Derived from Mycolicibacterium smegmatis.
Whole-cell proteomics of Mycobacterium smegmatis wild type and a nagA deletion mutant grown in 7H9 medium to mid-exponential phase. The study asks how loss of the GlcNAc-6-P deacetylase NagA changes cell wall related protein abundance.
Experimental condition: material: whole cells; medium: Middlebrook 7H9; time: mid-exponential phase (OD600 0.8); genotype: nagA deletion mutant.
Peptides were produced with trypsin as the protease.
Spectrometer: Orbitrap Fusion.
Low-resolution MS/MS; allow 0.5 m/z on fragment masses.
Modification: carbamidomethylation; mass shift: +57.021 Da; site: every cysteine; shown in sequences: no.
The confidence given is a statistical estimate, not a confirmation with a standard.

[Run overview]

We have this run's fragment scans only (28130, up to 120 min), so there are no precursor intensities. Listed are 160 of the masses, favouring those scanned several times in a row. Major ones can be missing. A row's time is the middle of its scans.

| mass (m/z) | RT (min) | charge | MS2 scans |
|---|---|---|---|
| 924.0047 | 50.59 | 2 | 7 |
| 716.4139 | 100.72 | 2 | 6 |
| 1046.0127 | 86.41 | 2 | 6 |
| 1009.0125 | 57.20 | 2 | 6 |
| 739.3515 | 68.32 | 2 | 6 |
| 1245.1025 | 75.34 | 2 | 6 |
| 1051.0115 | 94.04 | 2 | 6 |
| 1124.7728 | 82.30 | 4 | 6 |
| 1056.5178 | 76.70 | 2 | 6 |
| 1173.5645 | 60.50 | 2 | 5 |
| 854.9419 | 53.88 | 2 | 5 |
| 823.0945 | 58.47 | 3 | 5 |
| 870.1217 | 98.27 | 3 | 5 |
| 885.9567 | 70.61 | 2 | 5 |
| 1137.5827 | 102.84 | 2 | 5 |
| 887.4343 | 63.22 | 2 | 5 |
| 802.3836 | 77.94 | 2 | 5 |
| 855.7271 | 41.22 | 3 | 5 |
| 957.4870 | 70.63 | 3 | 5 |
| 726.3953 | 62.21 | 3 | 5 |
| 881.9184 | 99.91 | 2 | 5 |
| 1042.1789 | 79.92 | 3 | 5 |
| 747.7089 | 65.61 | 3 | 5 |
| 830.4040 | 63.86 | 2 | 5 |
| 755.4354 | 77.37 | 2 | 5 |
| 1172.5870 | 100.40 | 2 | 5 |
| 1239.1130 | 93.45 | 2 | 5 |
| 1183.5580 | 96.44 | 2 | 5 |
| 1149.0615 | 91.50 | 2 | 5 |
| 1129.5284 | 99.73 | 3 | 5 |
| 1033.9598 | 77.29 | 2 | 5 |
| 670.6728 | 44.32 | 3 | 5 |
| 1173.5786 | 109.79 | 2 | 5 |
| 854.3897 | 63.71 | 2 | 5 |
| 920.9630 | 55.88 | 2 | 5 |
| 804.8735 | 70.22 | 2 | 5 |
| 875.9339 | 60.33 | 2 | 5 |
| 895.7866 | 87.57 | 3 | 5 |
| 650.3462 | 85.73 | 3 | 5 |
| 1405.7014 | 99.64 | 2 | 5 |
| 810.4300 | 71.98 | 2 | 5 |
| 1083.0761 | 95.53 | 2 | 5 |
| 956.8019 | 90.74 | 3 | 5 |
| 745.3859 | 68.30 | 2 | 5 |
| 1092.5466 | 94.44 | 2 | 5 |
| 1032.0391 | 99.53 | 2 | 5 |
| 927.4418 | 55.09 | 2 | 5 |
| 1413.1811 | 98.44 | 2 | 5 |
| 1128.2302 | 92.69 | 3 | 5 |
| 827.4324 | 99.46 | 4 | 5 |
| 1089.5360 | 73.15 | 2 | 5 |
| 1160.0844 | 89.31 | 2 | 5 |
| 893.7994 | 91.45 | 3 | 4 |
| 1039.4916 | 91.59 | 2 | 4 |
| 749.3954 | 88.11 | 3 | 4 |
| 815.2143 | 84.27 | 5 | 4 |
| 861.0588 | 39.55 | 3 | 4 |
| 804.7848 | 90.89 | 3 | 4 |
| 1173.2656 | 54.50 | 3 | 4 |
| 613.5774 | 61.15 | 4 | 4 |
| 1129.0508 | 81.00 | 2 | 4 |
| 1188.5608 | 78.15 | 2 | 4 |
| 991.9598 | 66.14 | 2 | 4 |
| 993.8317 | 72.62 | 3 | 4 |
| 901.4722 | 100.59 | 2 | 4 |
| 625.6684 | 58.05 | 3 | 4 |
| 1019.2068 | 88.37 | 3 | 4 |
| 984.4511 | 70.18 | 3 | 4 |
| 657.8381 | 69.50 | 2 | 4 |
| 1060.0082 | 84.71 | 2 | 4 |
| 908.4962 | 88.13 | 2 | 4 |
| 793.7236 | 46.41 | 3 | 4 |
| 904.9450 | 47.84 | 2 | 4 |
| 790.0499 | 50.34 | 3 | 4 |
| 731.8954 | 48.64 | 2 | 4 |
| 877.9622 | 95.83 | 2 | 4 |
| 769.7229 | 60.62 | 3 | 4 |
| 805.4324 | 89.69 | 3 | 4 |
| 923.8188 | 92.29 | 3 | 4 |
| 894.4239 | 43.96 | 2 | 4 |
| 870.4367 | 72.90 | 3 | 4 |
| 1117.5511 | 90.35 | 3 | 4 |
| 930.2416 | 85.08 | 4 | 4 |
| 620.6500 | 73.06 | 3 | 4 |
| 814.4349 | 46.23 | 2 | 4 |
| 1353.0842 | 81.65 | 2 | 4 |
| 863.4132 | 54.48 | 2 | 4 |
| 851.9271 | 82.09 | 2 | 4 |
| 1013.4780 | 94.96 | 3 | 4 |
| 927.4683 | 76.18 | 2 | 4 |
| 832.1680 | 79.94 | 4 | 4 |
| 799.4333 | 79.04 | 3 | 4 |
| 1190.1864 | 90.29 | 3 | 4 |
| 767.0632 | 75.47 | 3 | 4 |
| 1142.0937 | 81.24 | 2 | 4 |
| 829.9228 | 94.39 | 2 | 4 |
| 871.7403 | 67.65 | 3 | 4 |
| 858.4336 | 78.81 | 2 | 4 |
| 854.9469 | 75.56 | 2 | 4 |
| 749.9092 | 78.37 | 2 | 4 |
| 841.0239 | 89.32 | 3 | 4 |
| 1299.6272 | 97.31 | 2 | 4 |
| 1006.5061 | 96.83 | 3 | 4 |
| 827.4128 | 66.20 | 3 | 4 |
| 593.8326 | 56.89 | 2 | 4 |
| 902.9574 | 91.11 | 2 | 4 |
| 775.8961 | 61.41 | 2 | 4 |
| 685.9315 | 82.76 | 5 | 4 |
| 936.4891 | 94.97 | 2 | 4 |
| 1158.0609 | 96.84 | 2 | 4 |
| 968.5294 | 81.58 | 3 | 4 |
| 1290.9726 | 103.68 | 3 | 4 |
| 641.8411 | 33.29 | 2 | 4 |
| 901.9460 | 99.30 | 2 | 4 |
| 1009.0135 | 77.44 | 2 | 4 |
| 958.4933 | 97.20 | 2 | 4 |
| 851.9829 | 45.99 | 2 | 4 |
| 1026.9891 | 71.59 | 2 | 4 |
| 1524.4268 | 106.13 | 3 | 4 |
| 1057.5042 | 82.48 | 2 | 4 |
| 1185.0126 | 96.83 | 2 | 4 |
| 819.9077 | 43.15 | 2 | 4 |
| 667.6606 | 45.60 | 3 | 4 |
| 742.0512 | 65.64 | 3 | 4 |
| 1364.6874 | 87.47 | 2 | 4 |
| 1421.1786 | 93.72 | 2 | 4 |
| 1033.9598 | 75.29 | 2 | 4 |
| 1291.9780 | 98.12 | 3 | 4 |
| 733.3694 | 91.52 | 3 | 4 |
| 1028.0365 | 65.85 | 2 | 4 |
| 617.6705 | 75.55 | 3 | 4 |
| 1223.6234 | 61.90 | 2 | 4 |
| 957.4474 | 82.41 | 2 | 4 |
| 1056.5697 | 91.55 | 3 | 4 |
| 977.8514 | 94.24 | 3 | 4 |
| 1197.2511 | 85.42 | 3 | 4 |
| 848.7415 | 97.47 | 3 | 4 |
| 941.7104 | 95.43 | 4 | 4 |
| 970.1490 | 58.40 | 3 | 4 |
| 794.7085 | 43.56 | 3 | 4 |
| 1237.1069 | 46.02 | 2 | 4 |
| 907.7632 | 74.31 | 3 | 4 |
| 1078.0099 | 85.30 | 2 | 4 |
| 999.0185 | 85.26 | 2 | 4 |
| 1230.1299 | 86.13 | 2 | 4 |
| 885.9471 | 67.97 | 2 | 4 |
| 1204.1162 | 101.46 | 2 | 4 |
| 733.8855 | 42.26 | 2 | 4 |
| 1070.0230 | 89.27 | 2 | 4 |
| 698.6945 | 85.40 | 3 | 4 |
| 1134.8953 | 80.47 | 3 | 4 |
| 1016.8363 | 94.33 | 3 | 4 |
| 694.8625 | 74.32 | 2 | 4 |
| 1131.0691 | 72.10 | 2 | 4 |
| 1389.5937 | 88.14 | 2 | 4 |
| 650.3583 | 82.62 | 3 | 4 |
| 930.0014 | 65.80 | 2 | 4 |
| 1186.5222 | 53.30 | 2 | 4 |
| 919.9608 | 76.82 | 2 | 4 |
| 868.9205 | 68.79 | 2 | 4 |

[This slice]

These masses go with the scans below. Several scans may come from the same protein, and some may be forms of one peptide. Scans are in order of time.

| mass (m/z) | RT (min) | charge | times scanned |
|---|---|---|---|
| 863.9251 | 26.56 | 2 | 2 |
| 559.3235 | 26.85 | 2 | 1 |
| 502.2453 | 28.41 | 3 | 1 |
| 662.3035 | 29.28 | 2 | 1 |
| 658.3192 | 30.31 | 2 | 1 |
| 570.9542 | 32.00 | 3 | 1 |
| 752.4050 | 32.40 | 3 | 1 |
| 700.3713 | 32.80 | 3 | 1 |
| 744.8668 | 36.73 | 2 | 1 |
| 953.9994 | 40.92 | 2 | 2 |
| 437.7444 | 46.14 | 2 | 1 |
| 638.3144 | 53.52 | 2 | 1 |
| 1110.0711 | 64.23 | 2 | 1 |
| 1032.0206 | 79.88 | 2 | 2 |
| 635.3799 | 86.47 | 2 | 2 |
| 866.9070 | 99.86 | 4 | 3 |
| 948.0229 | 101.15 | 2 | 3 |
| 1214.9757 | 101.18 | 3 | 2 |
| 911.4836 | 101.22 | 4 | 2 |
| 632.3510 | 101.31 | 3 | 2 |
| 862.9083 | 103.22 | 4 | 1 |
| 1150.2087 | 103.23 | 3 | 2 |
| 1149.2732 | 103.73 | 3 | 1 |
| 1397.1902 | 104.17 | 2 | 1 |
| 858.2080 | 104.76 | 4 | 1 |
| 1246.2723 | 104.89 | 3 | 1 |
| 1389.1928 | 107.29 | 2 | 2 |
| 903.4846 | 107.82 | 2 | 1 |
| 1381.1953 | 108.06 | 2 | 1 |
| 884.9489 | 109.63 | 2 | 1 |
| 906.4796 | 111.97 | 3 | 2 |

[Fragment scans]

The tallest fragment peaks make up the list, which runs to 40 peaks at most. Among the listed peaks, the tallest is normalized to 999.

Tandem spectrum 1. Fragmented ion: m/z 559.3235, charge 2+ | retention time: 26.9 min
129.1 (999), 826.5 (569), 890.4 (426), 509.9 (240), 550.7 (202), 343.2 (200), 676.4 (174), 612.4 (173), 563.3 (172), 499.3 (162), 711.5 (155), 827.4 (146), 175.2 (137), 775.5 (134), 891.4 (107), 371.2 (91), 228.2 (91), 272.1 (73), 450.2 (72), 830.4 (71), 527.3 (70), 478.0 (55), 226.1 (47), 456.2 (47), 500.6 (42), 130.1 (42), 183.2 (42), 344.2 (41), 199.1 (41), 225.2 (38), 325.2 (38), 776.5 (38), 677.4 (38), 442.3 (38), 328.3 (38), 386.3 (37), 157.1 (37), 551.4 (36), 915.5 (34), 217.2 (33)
First choice: VKDVIIM(ox)AGR (99%)
Interpreted peaks:
157.1  y1-H2O
175.2  y1
228.2  b2
325.2  b3-H2O
343.2  b3
442.3  b4
450.2  y4
509.9  y9 2+
527.3  a5
563.3  y5
676.4  y6
677.4  y6 13C
775.5  y7
776.5  y7 13C
890.4  y8
891.4  y8 13C
915.5  a9

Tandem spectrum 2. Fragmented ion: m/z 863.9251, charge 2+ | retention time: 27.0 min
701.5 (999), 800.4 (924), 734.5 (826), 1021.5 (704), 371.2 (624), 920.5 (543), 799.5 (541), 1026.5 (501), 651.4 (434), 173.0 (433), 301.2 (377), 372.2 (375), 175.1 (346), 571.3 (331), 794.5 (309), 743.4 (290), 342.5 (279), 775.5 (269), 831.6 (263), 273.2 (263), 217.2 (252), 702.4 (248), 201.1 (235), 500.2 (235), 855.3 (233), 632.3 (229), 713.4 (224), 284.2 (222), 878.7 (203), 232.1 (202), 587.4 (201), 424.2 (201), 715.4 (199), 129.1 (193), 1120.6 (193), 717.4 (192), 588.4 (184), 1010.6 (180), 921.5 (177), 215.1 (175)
First choice: TVTTGM(ox)VTGEPHEPVR (99%)
Interpreted peaks:
173.0  a2
175.1  y1
201.1  b2
284.2  b3-H2O
371.2  y3
500.2  y4
713.4  y13 2+
717.4  y6-NH3
734.5  y6
920.5  y8
921.5  y8 13C
1021.5  y9
1120.6  y10

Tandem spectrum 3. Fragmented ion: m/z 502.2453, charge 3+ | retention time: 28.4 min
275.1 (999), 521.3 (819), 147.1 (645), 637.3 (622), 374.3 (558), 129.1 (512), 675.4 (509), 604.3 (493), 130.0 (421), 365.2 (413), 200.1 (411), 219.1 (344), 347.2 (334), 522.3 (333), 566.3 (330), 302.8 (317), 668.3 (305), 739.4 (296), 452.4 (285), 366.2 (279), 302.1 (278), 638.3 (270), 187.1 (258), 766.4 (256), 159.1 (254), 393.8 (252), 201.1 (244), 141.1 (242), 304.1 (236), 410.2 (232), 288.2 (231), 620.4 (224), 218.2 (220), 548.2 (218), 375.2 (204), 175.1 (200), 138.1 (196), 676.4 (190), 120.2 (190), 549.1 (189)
First choice: NIHSNAEAM(ox)FVGAK (99%)
Interpreted peaks:
120.2  immonium F
129.1  y1-H2O
138.1  y3 2+
147.1  y1
200.1  a2 or y2-H2O
218.2  y2
275.1  y3
347.2  b3-H2O
365.2  b3
374.3  y4
375.2  y4 13C
410.2  b8-H2O 2+
452.4  b4
521.3  y5
522.3  y5 13C
548.2  b5-H2O
566.3  b5 or b10 2+
637.3  b6
638.3  b6 13C
668.3  y6
739.4  y7
766.4  b7

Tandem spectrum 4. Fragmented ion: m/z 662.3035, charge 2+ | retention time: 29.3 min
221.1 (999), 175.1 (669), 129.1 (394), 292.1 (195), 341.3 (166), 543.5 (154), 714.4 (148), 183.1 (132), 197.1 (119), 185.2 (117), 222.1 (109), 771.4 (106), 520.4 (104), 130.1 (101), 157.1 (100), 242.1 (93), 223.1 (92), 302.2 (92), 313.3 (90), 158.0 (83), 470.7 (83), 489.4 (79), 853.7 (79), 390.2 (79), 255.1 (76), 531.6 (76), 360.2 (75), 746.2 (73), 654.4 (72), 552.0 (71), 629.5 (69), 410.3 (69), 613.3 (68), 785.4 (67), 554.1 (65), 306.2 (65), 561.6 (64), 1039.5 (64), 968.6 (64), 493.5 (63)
First choice: GGGFSLESPEGMR (60%)
Interpreted peaks:
157.1  y1-H2O
175.1  y1
302.2  b4-NH3
306.2  y2

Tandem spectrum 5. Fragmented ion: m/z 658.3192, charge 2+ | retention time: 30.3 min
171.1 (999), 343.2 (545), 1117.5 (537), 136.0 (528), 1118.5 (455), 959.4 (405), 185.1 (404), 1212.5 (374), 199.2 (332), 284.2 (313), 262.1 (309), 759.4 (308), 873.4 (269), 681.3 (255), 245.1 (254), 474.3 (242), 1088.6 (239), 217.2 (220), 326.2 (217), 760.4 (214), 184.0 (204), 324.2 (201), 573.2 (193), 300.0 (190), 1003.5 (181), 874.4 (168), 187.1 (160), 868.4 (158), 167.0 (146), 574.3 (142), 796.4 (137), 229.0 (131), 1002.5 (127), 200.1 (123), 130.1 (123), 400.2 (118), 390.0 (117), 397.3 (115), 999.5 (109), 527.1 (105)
First choice: VVDENGEVMPAR (99%)
Interpreted peaks:
171.1  a2
199.2  b2
326.2  y3-NH3
343.2  y3
474.3  y4
573.2  y5
759.4  y7
873.4  y8
874.4  y8 13C
1002.5  y9
1117.5  y10
1118.5  y10 13C

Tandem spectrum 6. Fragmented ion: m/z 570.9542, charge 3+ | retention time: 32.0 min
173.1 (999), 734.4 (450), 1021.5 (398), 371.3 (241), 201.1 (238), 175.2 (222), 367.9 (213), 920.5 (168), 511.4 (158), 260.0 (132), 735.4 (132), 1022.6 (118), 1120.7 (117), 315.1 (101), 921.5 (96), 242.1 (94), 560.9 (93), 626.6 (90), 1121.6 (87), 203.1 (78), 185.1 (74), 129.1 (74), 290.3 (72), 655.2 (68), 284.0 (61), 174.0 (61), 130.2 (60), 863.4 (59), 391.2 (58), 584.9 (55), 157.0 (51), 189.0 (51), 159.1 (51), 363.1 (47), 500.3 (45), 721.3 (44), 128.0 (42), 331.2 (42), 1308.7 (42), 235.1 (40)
Against scan 2, this peptide measures about 15.99 Da lighter. Shared peaks include scan 2's b2, y1, y3, y4, y6, y8, y9 and y10.
First choice: TVTTGMVTGEPHEPVR (99%)
Interpreted peaks:
173.1  a2
175.2  y1
201.1  b2
367.9  y6 2+
371.3  y3
500.3  y4
511.4  y9 2+
560.9  y10 2+
626.6  y11 2+
655.2  y12 2+
734.4  y6
735.4  y6 13C
863.4  y7
920.5  y8
921.5  y8 13C
1021.5  y9
1022.6  y9 13C
1120.7  y10
1121.6  y10 13C
1308.7  y12

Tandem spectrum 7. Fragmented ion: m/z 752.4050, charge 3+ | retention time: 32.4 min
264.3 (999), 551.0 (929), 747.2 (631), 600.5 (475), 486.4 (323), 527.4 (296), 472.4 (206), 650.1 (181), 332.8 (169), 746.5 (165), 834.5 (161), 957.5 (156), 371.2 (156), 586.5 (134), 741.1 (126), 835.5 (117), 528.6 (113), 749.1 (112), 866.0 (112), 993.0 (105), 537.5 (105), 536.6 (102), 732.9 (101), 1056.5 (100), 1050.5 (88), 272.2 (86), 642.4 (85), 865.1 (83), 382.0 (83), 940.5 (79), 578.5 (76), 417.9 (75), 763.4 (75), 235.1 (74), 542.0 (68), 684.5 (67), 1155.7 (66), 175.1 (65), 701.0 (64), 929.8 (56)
First choice: RIEHQVAHEVVSEVDVRPR (99%)
Interpreted peaks:
175.1  y1
264.3  y4 2+
272.2  y2
332.8  b5 2+
371.2  a3 or y6 2+
417.9  b7 2+
486.4  b8 2+
527.4  y4
528.6  y4 13C
542.0  b9-H2O 2+
551.0  b9 2+
578.5  y10 2+
600.5  b10 2+
642.4  y5
650.1  b11 2+
684.5  b12-H2O 2+
747.2  y13 2+
749.1  b13-H2O 2+
763.4  b6
834.5  b7
865.1  b15 2+
940.5  y8-NH3
957.5  y8
1050.5  y18 2+
1056.5  y9
1155.7  y10

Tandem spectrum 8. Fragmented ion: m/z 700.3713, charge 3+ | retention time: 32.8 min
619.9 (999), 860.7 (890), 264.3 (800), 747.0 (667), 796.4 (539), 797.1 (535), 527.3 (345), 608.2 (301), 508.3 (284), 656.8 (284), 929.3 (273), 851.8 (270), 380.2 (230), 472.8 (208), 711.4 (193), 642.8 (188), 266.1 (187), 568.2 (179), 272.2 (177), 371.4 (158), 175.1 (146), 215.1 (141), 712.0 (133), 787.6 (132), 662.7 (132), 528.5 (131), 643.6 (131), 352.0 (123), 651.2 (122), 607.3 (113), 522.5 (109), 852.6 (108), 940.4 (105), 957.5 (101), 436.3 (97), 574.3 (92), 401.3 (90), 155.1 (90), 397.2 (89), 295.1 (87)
Relative to scan 7, the neutral mass is about 156.10 Da lighter. Shared peaks include that scan's y1, y2, y4, y4 2+, y8 and y13 2+. Shifted by that mass, divided by the ion's charge: that scan's b6 to 607.3 (b5 here), b9 2+ to 472.8 (b8 2+ here), b10 2+ to 522.5 (b9 2+ here).
First choice: IEHQVAHEVVSEVDVRPR (99%)
Interpreted peaks:
175.1  y1
215.1  a2
264.3  y4 2+
272.2  y2
371.4  y6 2+
380.2  b3
472.8  b8 2+
508.3  b4
522.5  b9 2+
527.3  y4
528.5  y4 13C
574.3  y15 3+
607.3  b5
619.9  y16 3+
662.7  y17 3+
711.4  y12 2+
747.0  y13 2+
796.4  y14 2+
860.7  y15 2+
929.3  y16 2+
957.5  y8

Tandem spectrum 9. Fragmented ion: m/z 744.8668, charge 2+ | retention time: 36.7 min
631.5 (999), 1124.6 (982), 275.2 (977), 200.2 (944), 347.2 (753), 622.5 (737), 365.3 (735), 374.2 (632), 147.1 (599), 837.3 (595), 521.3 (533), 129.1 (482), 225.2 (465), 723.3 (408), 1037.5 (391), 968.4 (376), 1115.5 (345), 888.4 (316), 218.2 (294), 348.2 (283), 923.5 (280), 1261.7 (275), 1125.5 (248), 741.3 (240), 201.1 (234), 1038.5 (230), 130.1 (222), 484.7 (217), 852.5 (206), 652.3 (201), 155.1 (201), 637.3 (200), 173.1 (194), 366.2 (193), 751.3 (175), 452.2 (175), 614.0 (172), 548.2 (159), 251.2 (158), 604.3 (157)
Against scan 3, this peptide measures about 16.00 Da lighter. Shared peaks include scan 3's b3, b4, b6, y1, y2, y3, y4 and y5. Shifted by that mass: scan 3's y6 to 652.3, y7 to 723.3.
First choice: NIHSNAEAMFVGAK (99%)
Interpreted peaks:
129.1  y1-H2O
147.1  y1
200.2  a2
218.2  y2
275.2  y3
347.2  b3-H2O
365.3  b3
366.2  b3 13C
374.2  y4
452.2  b4
484.7  b9 2+
521.3  y5
548.2  b5-H2O
631.5  y12 2+
637.3  b6
652.3  y6
723.3  y7
837.3  b8
852.5  y8
923.5  y9
968.4  b9
1037.5  y10
1038.5  y10 13C
1115.5  b10
1124.6  y11
1125.5  y11 13C
1261.7  y12

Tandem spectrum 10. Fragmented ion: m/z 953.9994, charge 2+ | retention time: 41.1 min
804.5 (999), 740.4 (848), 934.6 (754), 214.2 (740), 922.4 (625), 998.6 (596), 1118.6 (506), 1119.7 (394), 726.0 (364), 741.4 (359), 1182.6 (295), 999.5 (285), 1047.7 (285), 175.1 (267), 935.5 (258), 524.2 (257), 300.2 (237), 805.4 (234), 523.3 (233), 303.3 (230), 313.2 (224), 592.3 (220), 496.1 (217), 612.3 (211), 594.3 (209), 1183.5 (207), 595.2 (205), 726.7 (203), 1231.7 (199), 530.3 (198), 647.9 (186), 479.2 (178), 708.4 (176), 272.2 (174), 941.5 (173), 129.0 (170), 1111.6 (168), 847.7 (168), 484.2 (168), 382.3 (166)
First choice: VNVNGGAIAIGHPIGM(ox)SGAR (99%)
Interpreted peaks:
175.1  y1
214.2  b2
303.3  y3
313.2  b3
484.2  b5
523.3  b6-H2O
524.2  b6-NH3
594.3  y6 or b7-H2O
612.3  b7
708.4  b8-NH3
804.5  y8
805.4  y8 13C
847.7  y18 2+
941.5  y9
998.6  y10
999.5  y10 13C
1111.6  y11
1182.6  y12
1183.5  y12 13C

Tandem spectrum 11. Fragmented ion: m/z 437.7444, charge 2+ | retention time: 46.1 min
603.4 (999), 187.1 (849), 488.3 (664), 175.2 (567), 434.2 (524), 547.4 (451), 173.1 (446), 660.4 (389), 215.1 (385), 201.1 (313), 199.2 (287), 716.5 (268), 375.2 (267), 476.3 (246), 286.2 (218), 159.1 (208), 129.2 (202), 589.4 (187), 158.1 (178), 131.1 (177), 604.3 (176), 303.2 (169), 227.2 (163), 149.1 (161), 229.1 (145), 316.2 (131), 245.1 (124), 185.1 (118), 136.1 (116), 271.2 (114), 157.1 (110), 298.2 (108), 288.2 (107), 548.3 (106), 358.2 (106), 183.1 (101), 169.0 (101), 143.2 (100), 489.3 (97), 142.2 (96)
First choice: DVIIMAGR (99%)
Interpreted peaks:
157.1  y1-H2O
158.1  y1-NH3
175.2  y1
187.1  a2
215.1  b2
286.2  y3-NH3
303.2  y3
434.2  y4
547.4  y5
548.3  y5 13C
660.4  y6

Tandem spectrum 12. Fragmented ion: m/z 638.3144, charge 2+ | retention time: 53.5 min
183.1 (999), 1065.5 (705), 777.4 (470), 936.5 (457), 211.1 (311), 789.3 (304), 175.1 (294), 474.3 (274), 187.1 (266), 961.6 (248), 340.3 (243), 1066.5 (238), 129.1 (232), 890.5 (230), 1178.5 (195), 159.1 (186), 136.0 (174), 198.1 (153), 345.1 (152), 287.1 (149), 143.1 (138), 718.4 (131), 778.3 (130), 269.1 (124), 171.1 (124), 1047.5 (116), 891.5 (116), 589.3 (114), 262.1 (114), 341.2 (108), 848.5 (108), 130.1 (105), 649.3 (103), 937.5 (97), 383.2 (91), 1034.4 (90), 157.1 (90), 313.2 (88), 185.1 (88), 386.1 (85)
First choice: PIEFAEDEGIR (99%)
Interpreted peaks:
157.1  y1-H2O
175.1  y1
183.1  a2
211.1  b2
340.3  b3
345.1  y3
386.1  y7-H2O 2+
474.3  y4
589.3  y5
718.4  y6
789.3  y7
936.5  y8
937.5  y8 13C
1047.5  y9-H2O
1065.5  y9
1066.5  y9 13C
1178.5  y10

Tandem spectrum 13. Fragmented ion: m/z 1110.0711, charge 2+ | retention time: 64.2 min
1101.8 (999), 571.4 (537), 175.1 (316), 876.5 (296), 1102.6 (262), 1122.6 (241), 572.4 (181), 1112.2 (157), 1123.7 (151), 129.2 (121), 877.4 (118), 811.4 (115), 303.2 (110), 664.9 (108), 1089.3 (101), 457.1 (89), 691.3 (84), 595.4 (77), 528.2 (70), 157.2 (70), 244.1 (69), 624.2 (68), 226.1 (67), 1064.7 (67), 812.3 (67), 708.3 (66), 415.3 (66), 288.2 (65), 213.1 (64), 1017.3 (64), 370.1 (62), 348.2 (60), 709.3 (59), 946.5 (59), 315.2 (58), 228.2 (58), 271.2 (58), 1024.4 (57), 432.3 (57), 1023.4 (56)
First choice: RGSGYAVAALCGAGGQGDALVLR (60%)
Interpreted peaks:
129.2  a1
157.2  y1-H2O
175.1  y1
271.2  y2-NH3
288.2  y2
370.1  y3-NH3
571.4  y5
572.4  y5 13C
691.3  b7
946.5  b10
1089.3  b11-NH3

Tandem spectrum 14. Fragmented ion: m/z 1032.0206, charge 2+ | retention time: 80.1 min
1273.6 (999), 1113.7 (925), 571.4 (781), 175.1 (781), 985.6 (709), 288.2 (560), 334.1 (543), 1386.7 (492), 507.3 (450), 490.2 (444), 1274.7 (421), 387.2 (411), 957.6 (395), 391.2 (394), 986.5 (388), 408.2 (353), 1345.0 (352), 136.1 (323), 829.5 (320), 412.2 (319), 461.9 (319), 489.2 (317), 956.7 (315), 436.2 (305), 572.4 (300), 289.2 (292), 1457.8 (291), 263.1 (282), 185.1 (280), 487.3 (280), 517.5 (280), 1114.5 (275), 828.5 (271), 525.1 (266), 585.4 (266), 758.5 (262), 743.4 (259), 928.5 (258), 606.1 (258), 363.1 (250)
First choice: GSGYAVAALCGAGGQGDALVLR (90%); alternatively GSGYAAVALCGAGGQGDALVLR (10%)
Two adjacent residues could be the other way round.
Interpreted peaks under the best match:
136.1  immonium Y
175.1  y1
185.1  b3-NH3 or y3-H2O 2+
288.2  y2
387.2  y3
408.2  a5
436.2  b5
507.3  a6
571.4  y5
572.4  y5 13C
606.1  b7
743.4  y7
928.5  y9
985.6  y10
986.5  y10 13C
1113.7  y12
1114.5  y12 13C
1273.6  y13
1274.7  y13 13C
1386.7  y14
1457.8  y15

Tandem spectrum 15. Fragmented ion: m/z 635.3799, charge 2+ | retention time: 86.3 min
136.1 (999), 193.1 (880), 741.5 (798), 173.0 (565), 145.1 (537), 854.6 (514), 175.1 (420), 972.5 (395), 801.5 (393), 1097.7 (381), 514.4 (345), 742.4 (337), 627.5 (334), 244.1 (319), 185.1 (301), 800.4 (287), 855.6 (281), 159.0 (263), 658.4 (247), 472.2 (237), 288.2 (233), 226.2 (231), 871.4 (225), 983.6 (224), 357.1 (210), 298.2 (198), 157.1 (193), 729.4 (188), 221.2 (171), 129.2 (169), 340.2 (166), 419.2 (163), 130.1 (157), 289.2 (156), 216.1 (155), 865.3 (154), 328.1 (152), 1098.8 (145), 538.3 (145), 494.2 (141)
First choice: ALITAAAADLLAR (99%)
Interpreted peaks:
157.1  a2 or y1-H2O
175.1  y1
185.1  b2
298.2  b3
472.2  y4
658.4  y6
729.4  y7
800.4  y8
871.4  y9
972.5  y10

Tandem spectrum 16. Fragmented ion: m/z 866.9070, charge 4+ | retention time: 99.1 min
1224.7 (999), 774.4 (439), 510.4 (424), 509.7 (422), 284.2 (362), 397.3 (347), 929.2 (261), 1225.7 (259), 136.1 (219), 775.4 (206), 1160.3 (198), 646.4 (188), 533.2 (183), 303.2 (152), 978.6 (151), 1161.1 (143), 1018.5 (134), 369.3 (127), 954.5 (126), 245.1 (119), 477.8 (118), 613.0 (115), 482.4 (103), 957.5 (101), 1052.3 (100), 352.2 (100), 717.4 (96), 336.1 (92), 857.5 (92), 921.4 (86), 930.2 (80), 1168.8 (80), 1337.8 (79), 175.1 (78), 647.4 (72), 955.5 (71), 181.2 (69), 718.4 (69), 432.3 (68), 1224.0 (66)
First choice: YGDATLVDHLAYDGLHDVFTDQPM(ox)GALTEQR (90%)
Interpreted peaks:
136.1  immonium Y
175.1  y1
303.2  y2
336.1  b3
432.3  y3
477.8  b9-H2O 2+
509.7  y9 2+
533.2  y4
646.4  y5
647.4  y5 13C
717.4  y6
774.4  y7
775.4  y7 13C
921.4  y8
929.2  b17 2+
954.5  b9-H2O
955.5  b9-H2O 13C
978.6  b18 2+ or y17-H2O 2+
1018.5  y9
1052.3  b19 2+
1160.3  b21 2+
1224.0  b22 2+

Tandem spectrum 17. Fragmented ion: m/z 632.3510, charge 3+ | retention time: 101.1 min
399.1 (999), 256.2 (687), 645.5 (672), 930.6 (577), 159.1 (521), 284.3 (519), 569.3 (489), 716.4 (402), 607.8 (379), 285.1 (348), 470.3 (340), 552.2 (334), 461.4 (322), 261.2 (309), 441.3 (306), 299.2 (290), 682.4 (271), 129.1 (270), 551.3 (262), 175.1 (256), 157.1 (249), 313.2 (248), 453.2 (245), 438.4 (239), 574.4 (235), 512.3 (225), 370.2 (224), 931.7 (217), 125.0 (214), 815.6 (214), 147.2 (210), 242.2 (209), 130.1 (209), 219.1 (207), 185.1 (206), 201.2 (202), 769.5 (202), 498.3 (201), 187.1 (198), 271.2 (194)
First choice: QAAVAAGIPWDVAALSINK (99%)
Interpreted peaks:
129.1  y1-H2O
147.2  y1
159.1  immonium W
261.2  y2
271.2  b3
370.2  b4
441.3  b5
461.4  y4
512.3  b6
551.3  b7-H2O
569.3  b7
574.4  y5
607.8  y11 2+
645.5  y6
682.4  b8
716.4  y7
815.6  y8
930.6  y9
931.7  y9 13C

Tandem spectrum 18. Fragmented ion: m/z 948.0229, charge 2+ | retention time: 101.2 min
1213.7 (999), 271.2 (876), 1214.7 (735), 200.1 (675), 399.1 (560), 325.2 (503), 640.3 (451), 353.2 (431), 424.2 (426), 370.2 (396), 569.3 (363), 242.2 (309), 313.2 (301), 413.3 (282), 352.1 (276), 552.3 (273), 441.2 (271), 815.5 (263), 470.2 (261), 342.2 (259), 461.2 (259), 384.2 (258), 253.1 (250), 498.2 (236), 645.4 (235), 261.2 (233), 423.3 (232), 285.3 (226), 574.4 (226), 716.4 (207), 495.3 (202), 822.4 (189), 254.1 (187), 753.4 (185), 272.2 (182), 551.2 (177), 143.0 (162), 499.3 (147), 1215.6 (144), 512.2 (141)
The same neutral mass as scan 17, at another charge and at about the same time. Recurring here: that scan's b6, b7, y2, y4, y5, y6, y7 and y8.
First choice: QAAVAAGIPWDVAALSINK (99%)
Interpreted peaks:
200.1  b2
253.1  b3-H2O
261.2  y2
271.2  b3
342.2  a4
352.1  b4-H2O
353.2  b4-NH3
370.2  b4
413.3  a5
423.3  b5-H2O
424.2  b5-NH3
441.2  b5
461.2  y4
495.3  b6-NH3
512.2  b6
551.2  b7-H2O
552.3  b7-NH3
569.3  b7
574.4  y5
645.4  y6
716.4  y7
815.5  y8
1213.7  y11
1214.7  y11 13C

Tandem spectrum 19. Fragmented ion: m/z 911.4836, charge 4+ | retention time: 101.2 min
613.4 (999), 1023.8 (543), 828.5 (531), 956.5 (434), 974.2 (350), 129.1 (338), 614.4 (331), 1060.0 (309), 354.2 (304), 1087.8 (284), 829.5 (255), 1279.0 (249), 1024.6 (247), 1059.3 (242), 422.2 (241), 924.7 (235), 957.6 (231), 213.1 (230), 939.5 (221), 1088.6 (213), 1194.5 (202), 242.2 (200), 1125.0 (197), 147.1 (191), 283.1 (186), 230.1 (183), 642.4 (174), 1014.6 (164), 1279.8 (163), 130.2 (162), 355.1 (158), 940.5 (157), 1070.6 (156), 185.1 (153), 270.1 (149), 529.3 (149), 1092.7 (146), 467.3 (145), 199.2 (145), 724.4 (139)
First choice: AKAEELGLTWLAEIGAHGVVAGPDSTLQSQPANAIK (90%)
Interpreted peaks:
129.1  y1-H2O
147.1  y1
242.2  y2-H2O
529.3  b5
613.4  y6
614.4  y6 13C
642.4  b6
724.4  y7-NH3
828.5  y8
829.5  y8 13C
924.7  b18 2+
939.5  y9-NH3 or b28 3+
956.5  y9
957.6  y9 13C
974.2  b19 2+
1014.6  b20-H2O 2+
1023.8  b20 2+
1059.3  b21 2+
1060.0  y22 2+
1087.8  b22 2+
1125.0  y33 3+

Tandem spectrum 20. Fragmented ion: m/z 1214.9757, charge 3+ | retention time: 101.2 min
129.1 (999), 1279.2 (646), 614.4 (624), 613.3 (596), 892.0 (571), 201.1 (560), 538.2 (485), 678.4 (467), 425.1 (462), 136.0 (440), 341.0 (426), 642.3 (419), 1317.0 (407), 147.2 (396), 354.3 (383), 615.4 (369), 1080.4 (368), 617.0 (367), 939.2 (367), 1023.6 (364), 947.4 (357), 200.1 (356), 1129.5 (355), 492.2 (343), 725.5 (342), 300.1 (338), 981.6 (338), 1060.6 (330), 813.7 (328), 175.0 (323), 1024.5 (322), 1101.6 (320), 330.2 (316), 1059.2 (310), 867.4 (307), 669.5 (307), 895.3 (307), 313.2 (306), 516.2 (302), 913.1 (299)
Same neutral mass as scan 19, at another charge and at about the same time. The peaks in common include scan 19's b6, b20 2+, b21 2+, y1 and y6.
First choice: AKAEELGLTWLAEIGAHGVVAGPDSTLQSQPANAIK (90%)
Interpreted peaks:
129.1  y1-H2O
136.0  b3 2+
147.2  y1
200.1  b2
313.2  y3-H2O
516.2  y5
613.3  y6
617.0  b18 3+
642.3  b6
913.1  b9
1023.6  b20 2+
1059.2  b21 2+

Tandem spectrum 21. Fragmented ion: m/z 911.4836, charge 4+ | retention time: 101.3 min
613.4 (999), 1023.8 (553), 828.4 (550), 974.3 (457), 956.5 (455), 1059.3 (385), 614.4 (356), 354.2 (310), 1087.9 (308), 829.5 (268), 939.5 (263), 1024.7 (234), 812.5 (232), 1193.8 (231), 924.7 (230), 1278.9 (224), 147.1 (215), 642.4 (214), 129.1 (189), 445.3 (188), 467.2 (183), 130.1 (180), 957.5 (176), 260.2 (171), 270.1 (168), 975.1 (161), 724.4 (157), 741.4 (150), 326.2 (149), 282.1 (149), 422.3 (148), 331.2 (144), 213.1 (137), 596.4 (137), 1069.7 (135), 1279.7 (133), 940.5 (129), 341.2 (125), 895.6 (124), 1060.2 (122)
The same precursor as scan 19 and at about the same time. The peaks in common include scan 19's b19 2+, b20 2+, b21 2+, b22 2+, y1, y6, y8 and y9.
First choice: AKAEELGLTWLAEIGAHGVVAGPDSTLQSQPANAIK (99%)
Interpreted peaks:
129.1  y1-H2O
147.1  y1
260.2  y2
331.2  y3
445.3  y4
596.4  y6-NH3
613.4  y6
614.4  y6 13C
642.4  b6
724.4  y7-NH3
741.4  y7
812.5  b8
828.4  y8
829.5  y8 13C
895.6  b9-H2O
924.7  b18 2+
939.5  y9-NH3 or b28 3+
956.5  y9
957.5  y9 13C
974.3  b19 2+
1023.8  b20 2+
1059.3  b21 2+
1069.7  y10
1087.9  b22 2+
1193.8  b24 2+

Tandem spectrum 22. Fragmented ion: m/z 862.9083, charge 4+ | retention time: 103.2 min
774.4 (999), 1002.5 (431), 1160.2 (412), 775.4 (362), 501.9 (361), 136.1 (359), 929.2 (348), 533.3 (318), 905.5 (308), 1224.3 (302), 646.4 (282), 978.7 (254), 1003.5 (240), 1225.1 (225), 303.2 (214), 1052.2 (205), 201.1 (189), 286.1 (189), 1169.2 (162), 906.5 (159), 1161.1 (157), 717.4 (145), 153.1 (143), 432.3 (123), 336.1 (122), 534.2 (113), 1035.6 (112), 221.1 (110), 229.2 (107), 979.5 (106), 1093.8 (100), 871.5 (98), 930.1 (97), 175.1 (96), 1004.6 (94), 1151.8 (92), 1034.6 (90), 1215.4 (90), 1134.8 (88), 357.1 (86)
Against scan 16, this peptide measures about 15.99 Da lighter. The peaks in common include that scan's b22 2+, y1, y2, y3, y4, y5, y6 and y7. Moved by the same mass, divided by the ion's charge: scan 16's y8 to 905.5, y9 to 1002.5, y9 2+ to 501.9.
First choice: YGDATLVDHLAYDGLHDVFTDQPMGALTEQR (99%)
Interpreted peaks:
136.1  immonium Y
175.1  y1
221.1  b2
286.1  y2-NH3
303.2  y2
336.1  b3
432.3  y3
501.9  y9 2+
533.3  y4
534.2  y4 13C
646.4  y5
717.4  y6
774.4  y7
775.4  y7 13C
871.5  b16 2+
905.5  y8
906.5  y8 13C
929.2  b17 2+
978.7  b18 2+
1002.5  y9
1003.5  y9 13C
1052.2  b19 2+
1160.2  b21 2+
1224.3  b22 2+

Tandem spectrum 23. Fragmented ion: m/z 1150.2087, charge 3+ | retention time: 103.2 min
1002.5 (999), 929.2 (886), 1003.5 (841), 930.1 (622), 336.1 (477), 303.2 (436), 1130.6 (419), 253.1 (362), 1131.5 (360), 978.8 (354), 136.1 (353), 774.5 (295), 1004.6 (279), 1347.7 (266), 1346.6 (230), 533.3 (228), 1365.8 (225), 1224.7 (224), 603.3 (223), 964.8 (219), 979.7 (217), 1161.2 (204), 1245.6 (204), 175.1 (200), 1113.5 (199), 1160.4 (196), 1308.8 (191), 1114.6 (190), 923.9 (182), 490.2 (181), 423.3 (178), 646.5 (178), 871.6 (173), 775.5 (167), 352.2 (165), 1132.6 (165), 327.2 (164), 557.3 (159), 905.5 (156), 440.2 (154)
Same neutral mass as scan 22, in a different charge state and at about the same time. Recurring here: scan 22's b21 2+, y1, y2, y4, y5, y7, y8 and y9.
First choice: YGDATLVDHLAYDGLHDVFTDQPMGALTEQR (99%)
Interpreted peaks:
136.1  immonium Y
175.1  y1
303.2  y2
336.1  b3
490.2  b5-H2O
533.3  y4
603.3  b6-H2O
646.5  y5
774.5  y7
775.5  y7 13C
871.6  b16 2+
905.5  y8
929.2  b17 2+
978.8  b18 2+
1002.5  y9
1113.5  y10-NH3
1130.6  y10
1131.5  y10 13C
1160.4  b21 2+
1245.6  y11
1346.6  y12

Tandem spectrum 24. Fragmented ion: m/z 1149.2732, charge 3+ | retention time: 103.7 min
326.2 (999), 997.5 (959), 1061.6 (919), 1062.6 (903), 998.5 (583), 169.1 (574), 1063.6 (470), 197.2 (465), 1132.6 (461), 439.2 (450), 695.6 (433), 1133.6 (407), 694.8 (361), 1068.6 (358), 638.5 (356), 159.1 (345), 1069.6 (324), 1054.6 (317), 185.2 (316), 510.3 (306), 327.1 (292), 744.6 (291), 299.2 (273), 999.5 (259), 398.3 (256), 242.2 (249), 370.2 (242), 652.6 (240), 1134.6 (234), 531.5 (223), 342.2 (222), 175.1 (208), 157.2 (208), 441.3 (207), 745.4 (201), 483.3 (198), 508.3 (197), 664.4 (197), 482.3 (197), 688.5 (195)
First choice: IAGGLAAAGIGHGDAVGVLAGFPVEIAPTAQGVWM(ox)R (90%)
Interpreted peaks:
157.2  a2 or y1-H2O
159.1  immonium W
175.1  y1
185.2  b2
242.2  b3
299.2  b4
398.3  b10 2+
483.3  b6
508.3  y3
531.5  y9 2+
664.4  y5
694.8  b17 2+
744.6  b18 2+
1061.6  y9
1132.6  y10
1133.6  y10 13C

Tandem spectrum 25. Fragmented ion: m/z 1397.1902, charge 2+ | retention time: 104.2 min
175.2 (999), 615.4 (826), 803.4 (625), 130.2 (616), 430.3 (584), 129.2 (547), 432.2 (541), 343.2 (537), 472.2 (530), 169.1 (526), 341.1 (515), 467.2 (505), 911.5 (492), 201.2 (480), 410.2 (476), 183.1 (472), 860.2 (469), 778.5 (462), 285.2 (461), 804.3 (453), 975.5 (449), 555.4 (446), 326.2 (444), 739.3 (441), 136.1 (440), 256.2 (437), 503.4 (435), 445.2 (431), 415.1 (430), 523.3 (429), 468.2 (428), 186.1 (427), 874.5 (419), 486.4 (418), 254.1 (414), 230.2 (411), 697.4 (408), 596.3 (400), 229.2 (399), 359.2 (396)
First choice: ANVPASMVEYVIM(ox)GQVLTAGAGQM(ox)PAR (65%); alternatively ANVPASM(ox)VEYVIMGQVLTAGAGQM(ox)PAR (25%)
Positional isomers that this scan does not fully resolve.
Interpreted peaks under the best match:
136.1  immonium Y
169.1  b2-NH3
175.2  y1
186.1  b2
285.2  b3
343.2  y3
523.3  b6-NH3
803.4  y8
874.5  y9
975.5  y10

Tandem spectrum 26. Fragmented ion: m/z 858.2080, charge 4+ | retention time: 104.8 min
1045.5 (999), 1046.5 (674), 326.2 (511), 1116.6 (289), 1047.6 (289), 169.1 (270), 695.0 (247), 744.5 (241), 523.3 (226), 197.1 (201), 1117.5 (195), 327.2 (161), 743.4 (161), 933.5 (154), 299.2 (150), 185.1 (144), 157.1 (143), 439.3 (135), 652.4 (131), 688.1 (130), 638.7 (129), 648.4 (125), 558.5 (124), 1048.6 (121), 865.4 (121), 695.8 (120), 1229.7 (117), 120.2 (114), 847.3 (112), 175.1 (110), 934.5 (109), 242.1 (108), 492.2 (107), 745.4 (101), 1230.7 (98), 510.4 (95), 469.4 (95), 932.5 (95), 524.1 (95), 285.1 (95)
Compared with scan 24, the neutral mass is about 15.99 Da lighter. Shared peaks include that scan's b2, b3, b4, b17 2+, b18 2+ and y1. Moved by the same mass, divided by the ion's charge: that scan's y3 to 492.2, y5 to 648.4, y9 to 1045.5, y9 2+ to 523.3, y10 to 1116.6.
First choice: IAGGLAAAGIGHGDAVGVLAGFPVEIAPTAQGVWMR (90%)
Interpreted peaks:
157.1  a2 or y1-H2O
175.1  y1
185.1  b2
242.1  b3
299.2  b4
492.2  y3
523.3  y9 2+
648.4  y5
695.0  b17 2+
744.5  b18 2+
847.3  y7
865.4  b21 2+
1045.5  y9
1116.6  y10
1117.5  y10 13C
1229.7  y11
1230.7  y11 13C

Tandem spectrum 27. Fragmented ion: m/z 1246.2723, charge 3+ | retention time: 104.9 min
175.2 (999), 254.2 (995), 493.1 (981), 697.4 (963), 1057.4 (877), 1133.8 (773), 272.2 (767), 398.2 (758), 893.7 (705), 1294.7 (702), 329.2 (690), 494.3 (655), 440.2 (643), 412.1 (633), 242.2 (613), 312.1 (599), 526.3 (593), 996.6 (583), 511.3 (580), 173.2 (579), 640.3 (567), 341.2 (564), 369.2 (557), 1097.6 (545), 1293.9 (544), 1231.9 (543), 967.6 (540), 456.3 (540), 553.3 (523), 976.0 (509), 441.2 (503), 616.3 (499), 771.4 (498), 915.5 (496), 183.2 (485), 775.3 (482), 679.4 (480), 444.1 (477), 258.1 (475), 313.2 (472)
First choice: LSGGNADDVDDTACITTLANVFYRTIYHRGVPQP (55%)
Interpreted peaks:
173.2  a2
258.1  b3
341.2  y3
440.2  y4
893.7  y23 3+

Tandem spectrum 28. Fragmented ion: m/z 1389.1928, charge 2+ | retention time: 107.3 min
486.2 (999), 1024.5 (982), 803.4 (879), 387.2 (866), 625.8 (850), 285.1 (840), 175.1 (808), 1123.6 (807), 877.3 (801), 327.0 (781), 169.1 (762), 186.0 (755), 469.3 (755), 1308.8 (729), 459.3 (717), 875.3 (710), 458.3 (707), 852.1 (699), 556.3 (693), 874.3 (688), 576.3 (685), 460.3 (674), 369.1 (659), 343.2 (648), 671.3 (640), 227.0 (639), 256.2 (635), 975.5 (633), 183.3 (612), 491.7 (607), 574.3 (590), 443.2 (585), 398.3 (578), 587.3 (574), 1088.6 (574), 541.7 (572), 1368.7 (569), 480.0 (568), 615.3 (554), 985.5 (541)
First choice: ANVPASMVEYVIMGQVLTAGAGQM(ox)PAR (90%)
Interpreted peaks:
175.1  y1
186.0  b2
285.1  b3
343.2  y3
671.3  b7
803.4  y8
874.3  y9
975.5  y10
1088.6  y11

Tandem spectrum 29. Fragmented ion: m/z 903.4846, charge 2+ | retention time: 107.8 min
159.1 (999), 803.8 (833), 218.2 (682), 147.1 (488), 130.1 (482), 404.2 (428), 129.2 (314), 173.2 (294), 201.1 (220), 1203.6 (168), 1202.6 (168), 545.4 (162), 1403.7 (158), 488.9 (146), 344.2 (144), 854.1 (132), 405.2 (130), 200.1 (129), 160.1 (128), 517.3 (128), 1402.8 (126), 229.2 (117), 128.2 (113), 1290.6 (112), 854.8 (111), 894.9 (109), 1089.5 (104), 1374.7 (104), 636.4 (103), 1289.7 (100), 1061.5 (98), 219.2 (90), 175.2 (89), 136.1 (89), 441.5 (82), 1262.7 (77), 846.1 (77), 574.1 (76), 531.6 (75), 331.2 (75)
First choice: VTPMDFLRDTLLWAK (99%)
Interpreted peaks:
129.2  y1-H2O
130.1  y1-NH3
147.1  y1
159.1  immonium W
173.2  a2
200.1  y2-H2O
201.1  b2
218.2  y2
404.2  y3
405.2  y3 13C
517.3  y4
803.8  y13 2+
854.1  y14 2+
1262.7  y10
1289.7  b11
1374.7  a12
1402.8  b12

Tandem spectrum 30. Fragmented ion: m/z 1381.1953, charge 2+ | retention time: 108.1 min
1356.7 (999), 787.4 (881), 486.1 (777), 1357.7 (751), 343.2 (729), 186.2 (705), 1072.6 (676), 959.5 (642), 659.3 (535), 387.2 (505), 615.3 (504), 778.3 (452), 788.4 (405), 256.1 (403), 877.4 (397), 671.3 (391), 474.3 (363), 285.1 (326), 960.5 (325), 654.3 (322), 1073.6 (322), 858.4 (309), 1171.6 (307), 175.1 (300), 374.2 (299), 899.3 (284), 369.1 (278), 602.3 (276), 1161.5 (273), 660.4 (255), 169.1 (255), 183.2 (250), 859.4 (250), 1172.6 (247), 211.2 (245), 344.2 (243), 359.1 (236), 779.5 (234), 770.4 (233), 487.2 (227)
Compared with scan 28, the neutral mass is about 15.99 Da lighter. Recurring here: that scan's b2, b3, b7, y1 and y3. Moved by the same mass: that scan's y8 to 787.4, y9 to 858.4, y10 to 959.5, y11 to 1072.6.
First choice: ANVPASMVEYVIMGQVLTAGAGQMPAR (99%)
Interpreted peaks:
169.1  b2-NH3
175.1  y1
186.2  b2
285.1  b3
343.2  y3
474.3  y4
602.3  y5
654.3  b7-NH3
659.3  y6
660.4  y6 13C
671.3  b7
770.4  b8
787.4  y8
788.4  y8 13C
858.4  y9
899.3  b9
959.5  y10
960.5  y10 13C
1072.6  y11
1073.6  y11 13C
1161.5  b11
1171.6  y12
1172.6  y12 13C
1356.7  y14
1357.7  y14 13C

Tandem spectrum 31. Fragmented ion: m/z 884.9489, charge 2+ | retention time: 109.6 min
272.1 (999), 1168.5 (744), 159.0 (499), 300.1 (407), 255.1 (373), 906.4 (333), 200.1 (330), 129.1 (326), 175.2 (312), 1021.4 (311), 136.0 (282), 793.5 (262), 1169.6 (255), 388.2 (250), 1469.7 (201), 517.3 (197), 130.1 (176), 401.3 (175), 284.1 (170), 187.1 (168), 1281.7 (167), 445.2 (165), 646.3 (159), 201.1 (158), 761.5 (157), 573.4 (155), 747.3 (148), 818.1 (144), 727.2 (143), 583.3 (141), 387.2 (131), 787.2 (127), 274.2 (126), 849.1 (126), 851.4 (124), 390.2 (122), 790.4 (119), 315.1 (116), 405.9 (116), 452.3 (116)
First choice: WITSIFDLFEENVR (99%)
Interpreted peaks:
175.2  y1
272.1  a2
274.2  y2
300.1  b2
388.2  y3
401.3  b3
517.3  y4
573.4  a5
583.3  b5-H2O
646.3  y5
793.5  y6
906.4  y7
1021.4  y8
1168.5  y9
1169.6  y9 13C
1281.7  y10
1469.7  y12

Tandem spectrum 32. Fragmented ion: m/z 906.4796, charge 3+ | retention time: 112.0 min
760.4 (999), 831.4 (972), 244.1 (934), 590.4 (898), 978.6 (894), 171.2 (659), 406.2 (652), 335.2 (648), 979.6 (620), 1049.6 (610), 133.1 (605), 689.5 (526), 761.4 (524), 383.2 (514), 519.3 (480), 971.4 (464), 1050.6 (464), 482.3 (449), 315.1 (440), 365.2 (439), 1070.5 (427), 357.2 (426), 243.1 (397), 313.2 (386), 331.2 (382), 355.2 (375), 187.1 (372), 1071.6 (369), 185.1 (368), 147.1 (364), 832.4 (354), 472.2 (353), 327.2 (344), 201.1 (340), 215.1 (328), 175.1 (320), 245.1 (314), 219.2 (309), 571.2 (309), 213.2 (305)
First choice: EGITVDQLDVIEINEAFAAVALASTK (99%)
Interpreted peaks:
147.1  y1
187.1  b2
335.2  y3
383.2  b4-H2O
406.2  y4
482.3  b5-H2O
519.3  y5
590.4  y6
689.5  y7
760.4  y8
761.4  y8 13C
831.4  y9
832.4  y9 13C
971.4  b9
978.6  y10
1049.6  y11
1050.6  y11 13C
1070.5  b10
1071.6  b10 13C

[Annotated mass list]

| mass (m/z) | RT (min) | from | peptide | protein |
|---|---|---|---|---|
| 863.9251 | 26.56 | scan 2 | TVTTGM(ox)VTGEPHEPVR | MSMEG_5435 |
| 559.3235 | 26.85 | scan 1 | VKDVIIM(ox)AGR | MSMEG_5435 |
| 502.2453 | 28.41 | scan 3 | NIHSNAEAM(ox)FVGAK | MSMEG_5435 |
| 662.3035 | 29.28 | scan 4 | GGGFSLESPEGMR (uncertain) | DUF779 domain-containing protein (A0QQW6), if the peptide is right |
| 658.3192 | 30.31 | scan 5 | VVDENGEVMPAR | MSMEG_5435 |
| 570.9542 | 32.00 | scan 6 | TVTTGMVTGEPHEPVR | MSMEG_5435 |
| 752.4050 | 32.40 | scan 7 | RIEHQVAHEVVSEVDVRPR | MSMEG_5435 |
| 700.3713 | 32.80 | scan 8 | IEHQVAHEVVSEVDVRPR | MSMEG_5435 |
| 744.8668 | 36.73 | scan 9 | NIHSNAEAMFVGAK | MSMEG_5435 |
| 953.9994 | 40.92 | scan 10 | VNVNGGAIAIGHPIGM(ox)SGAR | MSMEG_4920 |
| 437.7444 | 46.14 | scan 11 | DVIIMAGR | MSMEG_5435 |
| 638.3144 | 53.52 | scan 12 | PIEFAEDEGIR | MSMEG_4920 |
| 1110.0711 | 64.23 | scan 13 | RGSGYAVAALCGAGGQGDALVLR (uncertain) | MSMEG_4920, if the peptide is right |
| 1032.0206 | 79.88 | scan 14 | GSGYAVAALCGAGGQGDALVLR | MSMEG_4920 |
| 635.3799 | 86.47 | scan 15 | ALITAAAADLLAR | DUF779 domain-containing protein (A0QQW6) |
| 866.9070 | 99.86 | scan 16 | YGDATLVDHLAYDGLHDVFTDQPM(ox)GALTEQR | MSMEG_4920 |
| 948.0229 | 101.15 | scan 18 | QAAVAAGIPWDVAALSINK | MSMEG_4920 |
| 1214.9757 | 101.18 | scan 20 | AKAEELGLTWLAEIGAHGVVAGPDSTLQSQPANAIK | MSMEG_4920 |
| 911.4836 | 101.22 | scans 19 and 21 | AKAEELGLTWLAEIGAHGVVAGPDSTLQSQPANAIK | MSMEG_4920 |
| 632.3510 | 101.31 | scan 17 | QAAVAAGIPWDVAALSINK | MSMEG_4920 |
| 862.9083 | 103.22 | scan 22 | YGDATLVDHLAYDGLHDVFTDQPMGALTEQR | MSMEG_4920 |
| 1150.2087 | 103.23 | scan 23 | YGDATLVDHLAYDGLHDVFTDQPMGALTEQR | MSMEG_4920 |
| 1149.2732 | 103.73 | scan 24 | IAGGLAAAGIGHGDAVGVLAGFPVEIAPTAQGVWM(ox)R | MSMEG_5435 |
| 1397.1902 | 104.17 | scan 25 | ANVPASMVEYVIM(ox)GQVLTAGAGQM(ox)PAR (site uncertain) | MSMEG_4920 |
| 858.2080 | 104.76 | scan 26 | IAGGLAAAGIGHGDAVGVLAGFPVEIAPTAQGVWMR | MSMEG_5435 |
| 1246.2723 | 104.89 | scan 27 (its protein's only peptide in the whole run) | LSGGNADDVDDTACITTLANVFYRTIYHRGVPQP (uncertain) | Transcriptional regulatory protein TetR (I7G232), if the peptide is right (rests on one peptide) |
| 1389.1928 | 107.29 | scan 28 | ANVPASMVEYVIMGQVLTAGAGQM(ox)PAR | MSMEG_4920 |
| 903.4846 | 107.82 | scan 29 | VTPMDFLRDTLLWAK | MSMEG_5435 |
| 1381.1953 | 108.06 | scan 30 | ANVPASMVEYVIMGQVLTAGAGQMPAR | MSMEG_4920 |
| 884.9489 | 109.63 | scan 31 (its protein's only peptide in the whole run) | WITSIFDLFEENVR | Glutamate--cysteine ligase, GCS2 (I7GG86) (rests on one peptide) |
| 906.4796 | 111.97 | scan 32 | EGITVDQLDVIEINEAFAAVALASTK | MSMEG_4920 |

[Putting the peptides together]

- Scans 1, 2, 3, 5, 6, 7, 8, 9, 11, 24, 26 and 29: 9 peptides of Putative ligase MSMEG_5435/MSMEI_5285 (MSMEG_5435, A0R3D6). These scans cover residues 14-29, 42-77, 176-189, 226-240, 373-384, 436-445 and 498-516 of its 545 residues.
- Scans 10, 12, 14, 16, 17, 18, 19, 20, 21, 22, 23, 25, 28, 30 and 32: 8 peptides of Probable acetyl-CoA acetyltransferase (MSMEG_4920, A0R1Y7). These scans cover residues 37-82, 130-160, 207-217, 259-294, 300-325, 334-353 and 366-387 of its 388 residues. Scan 13 may belong here too.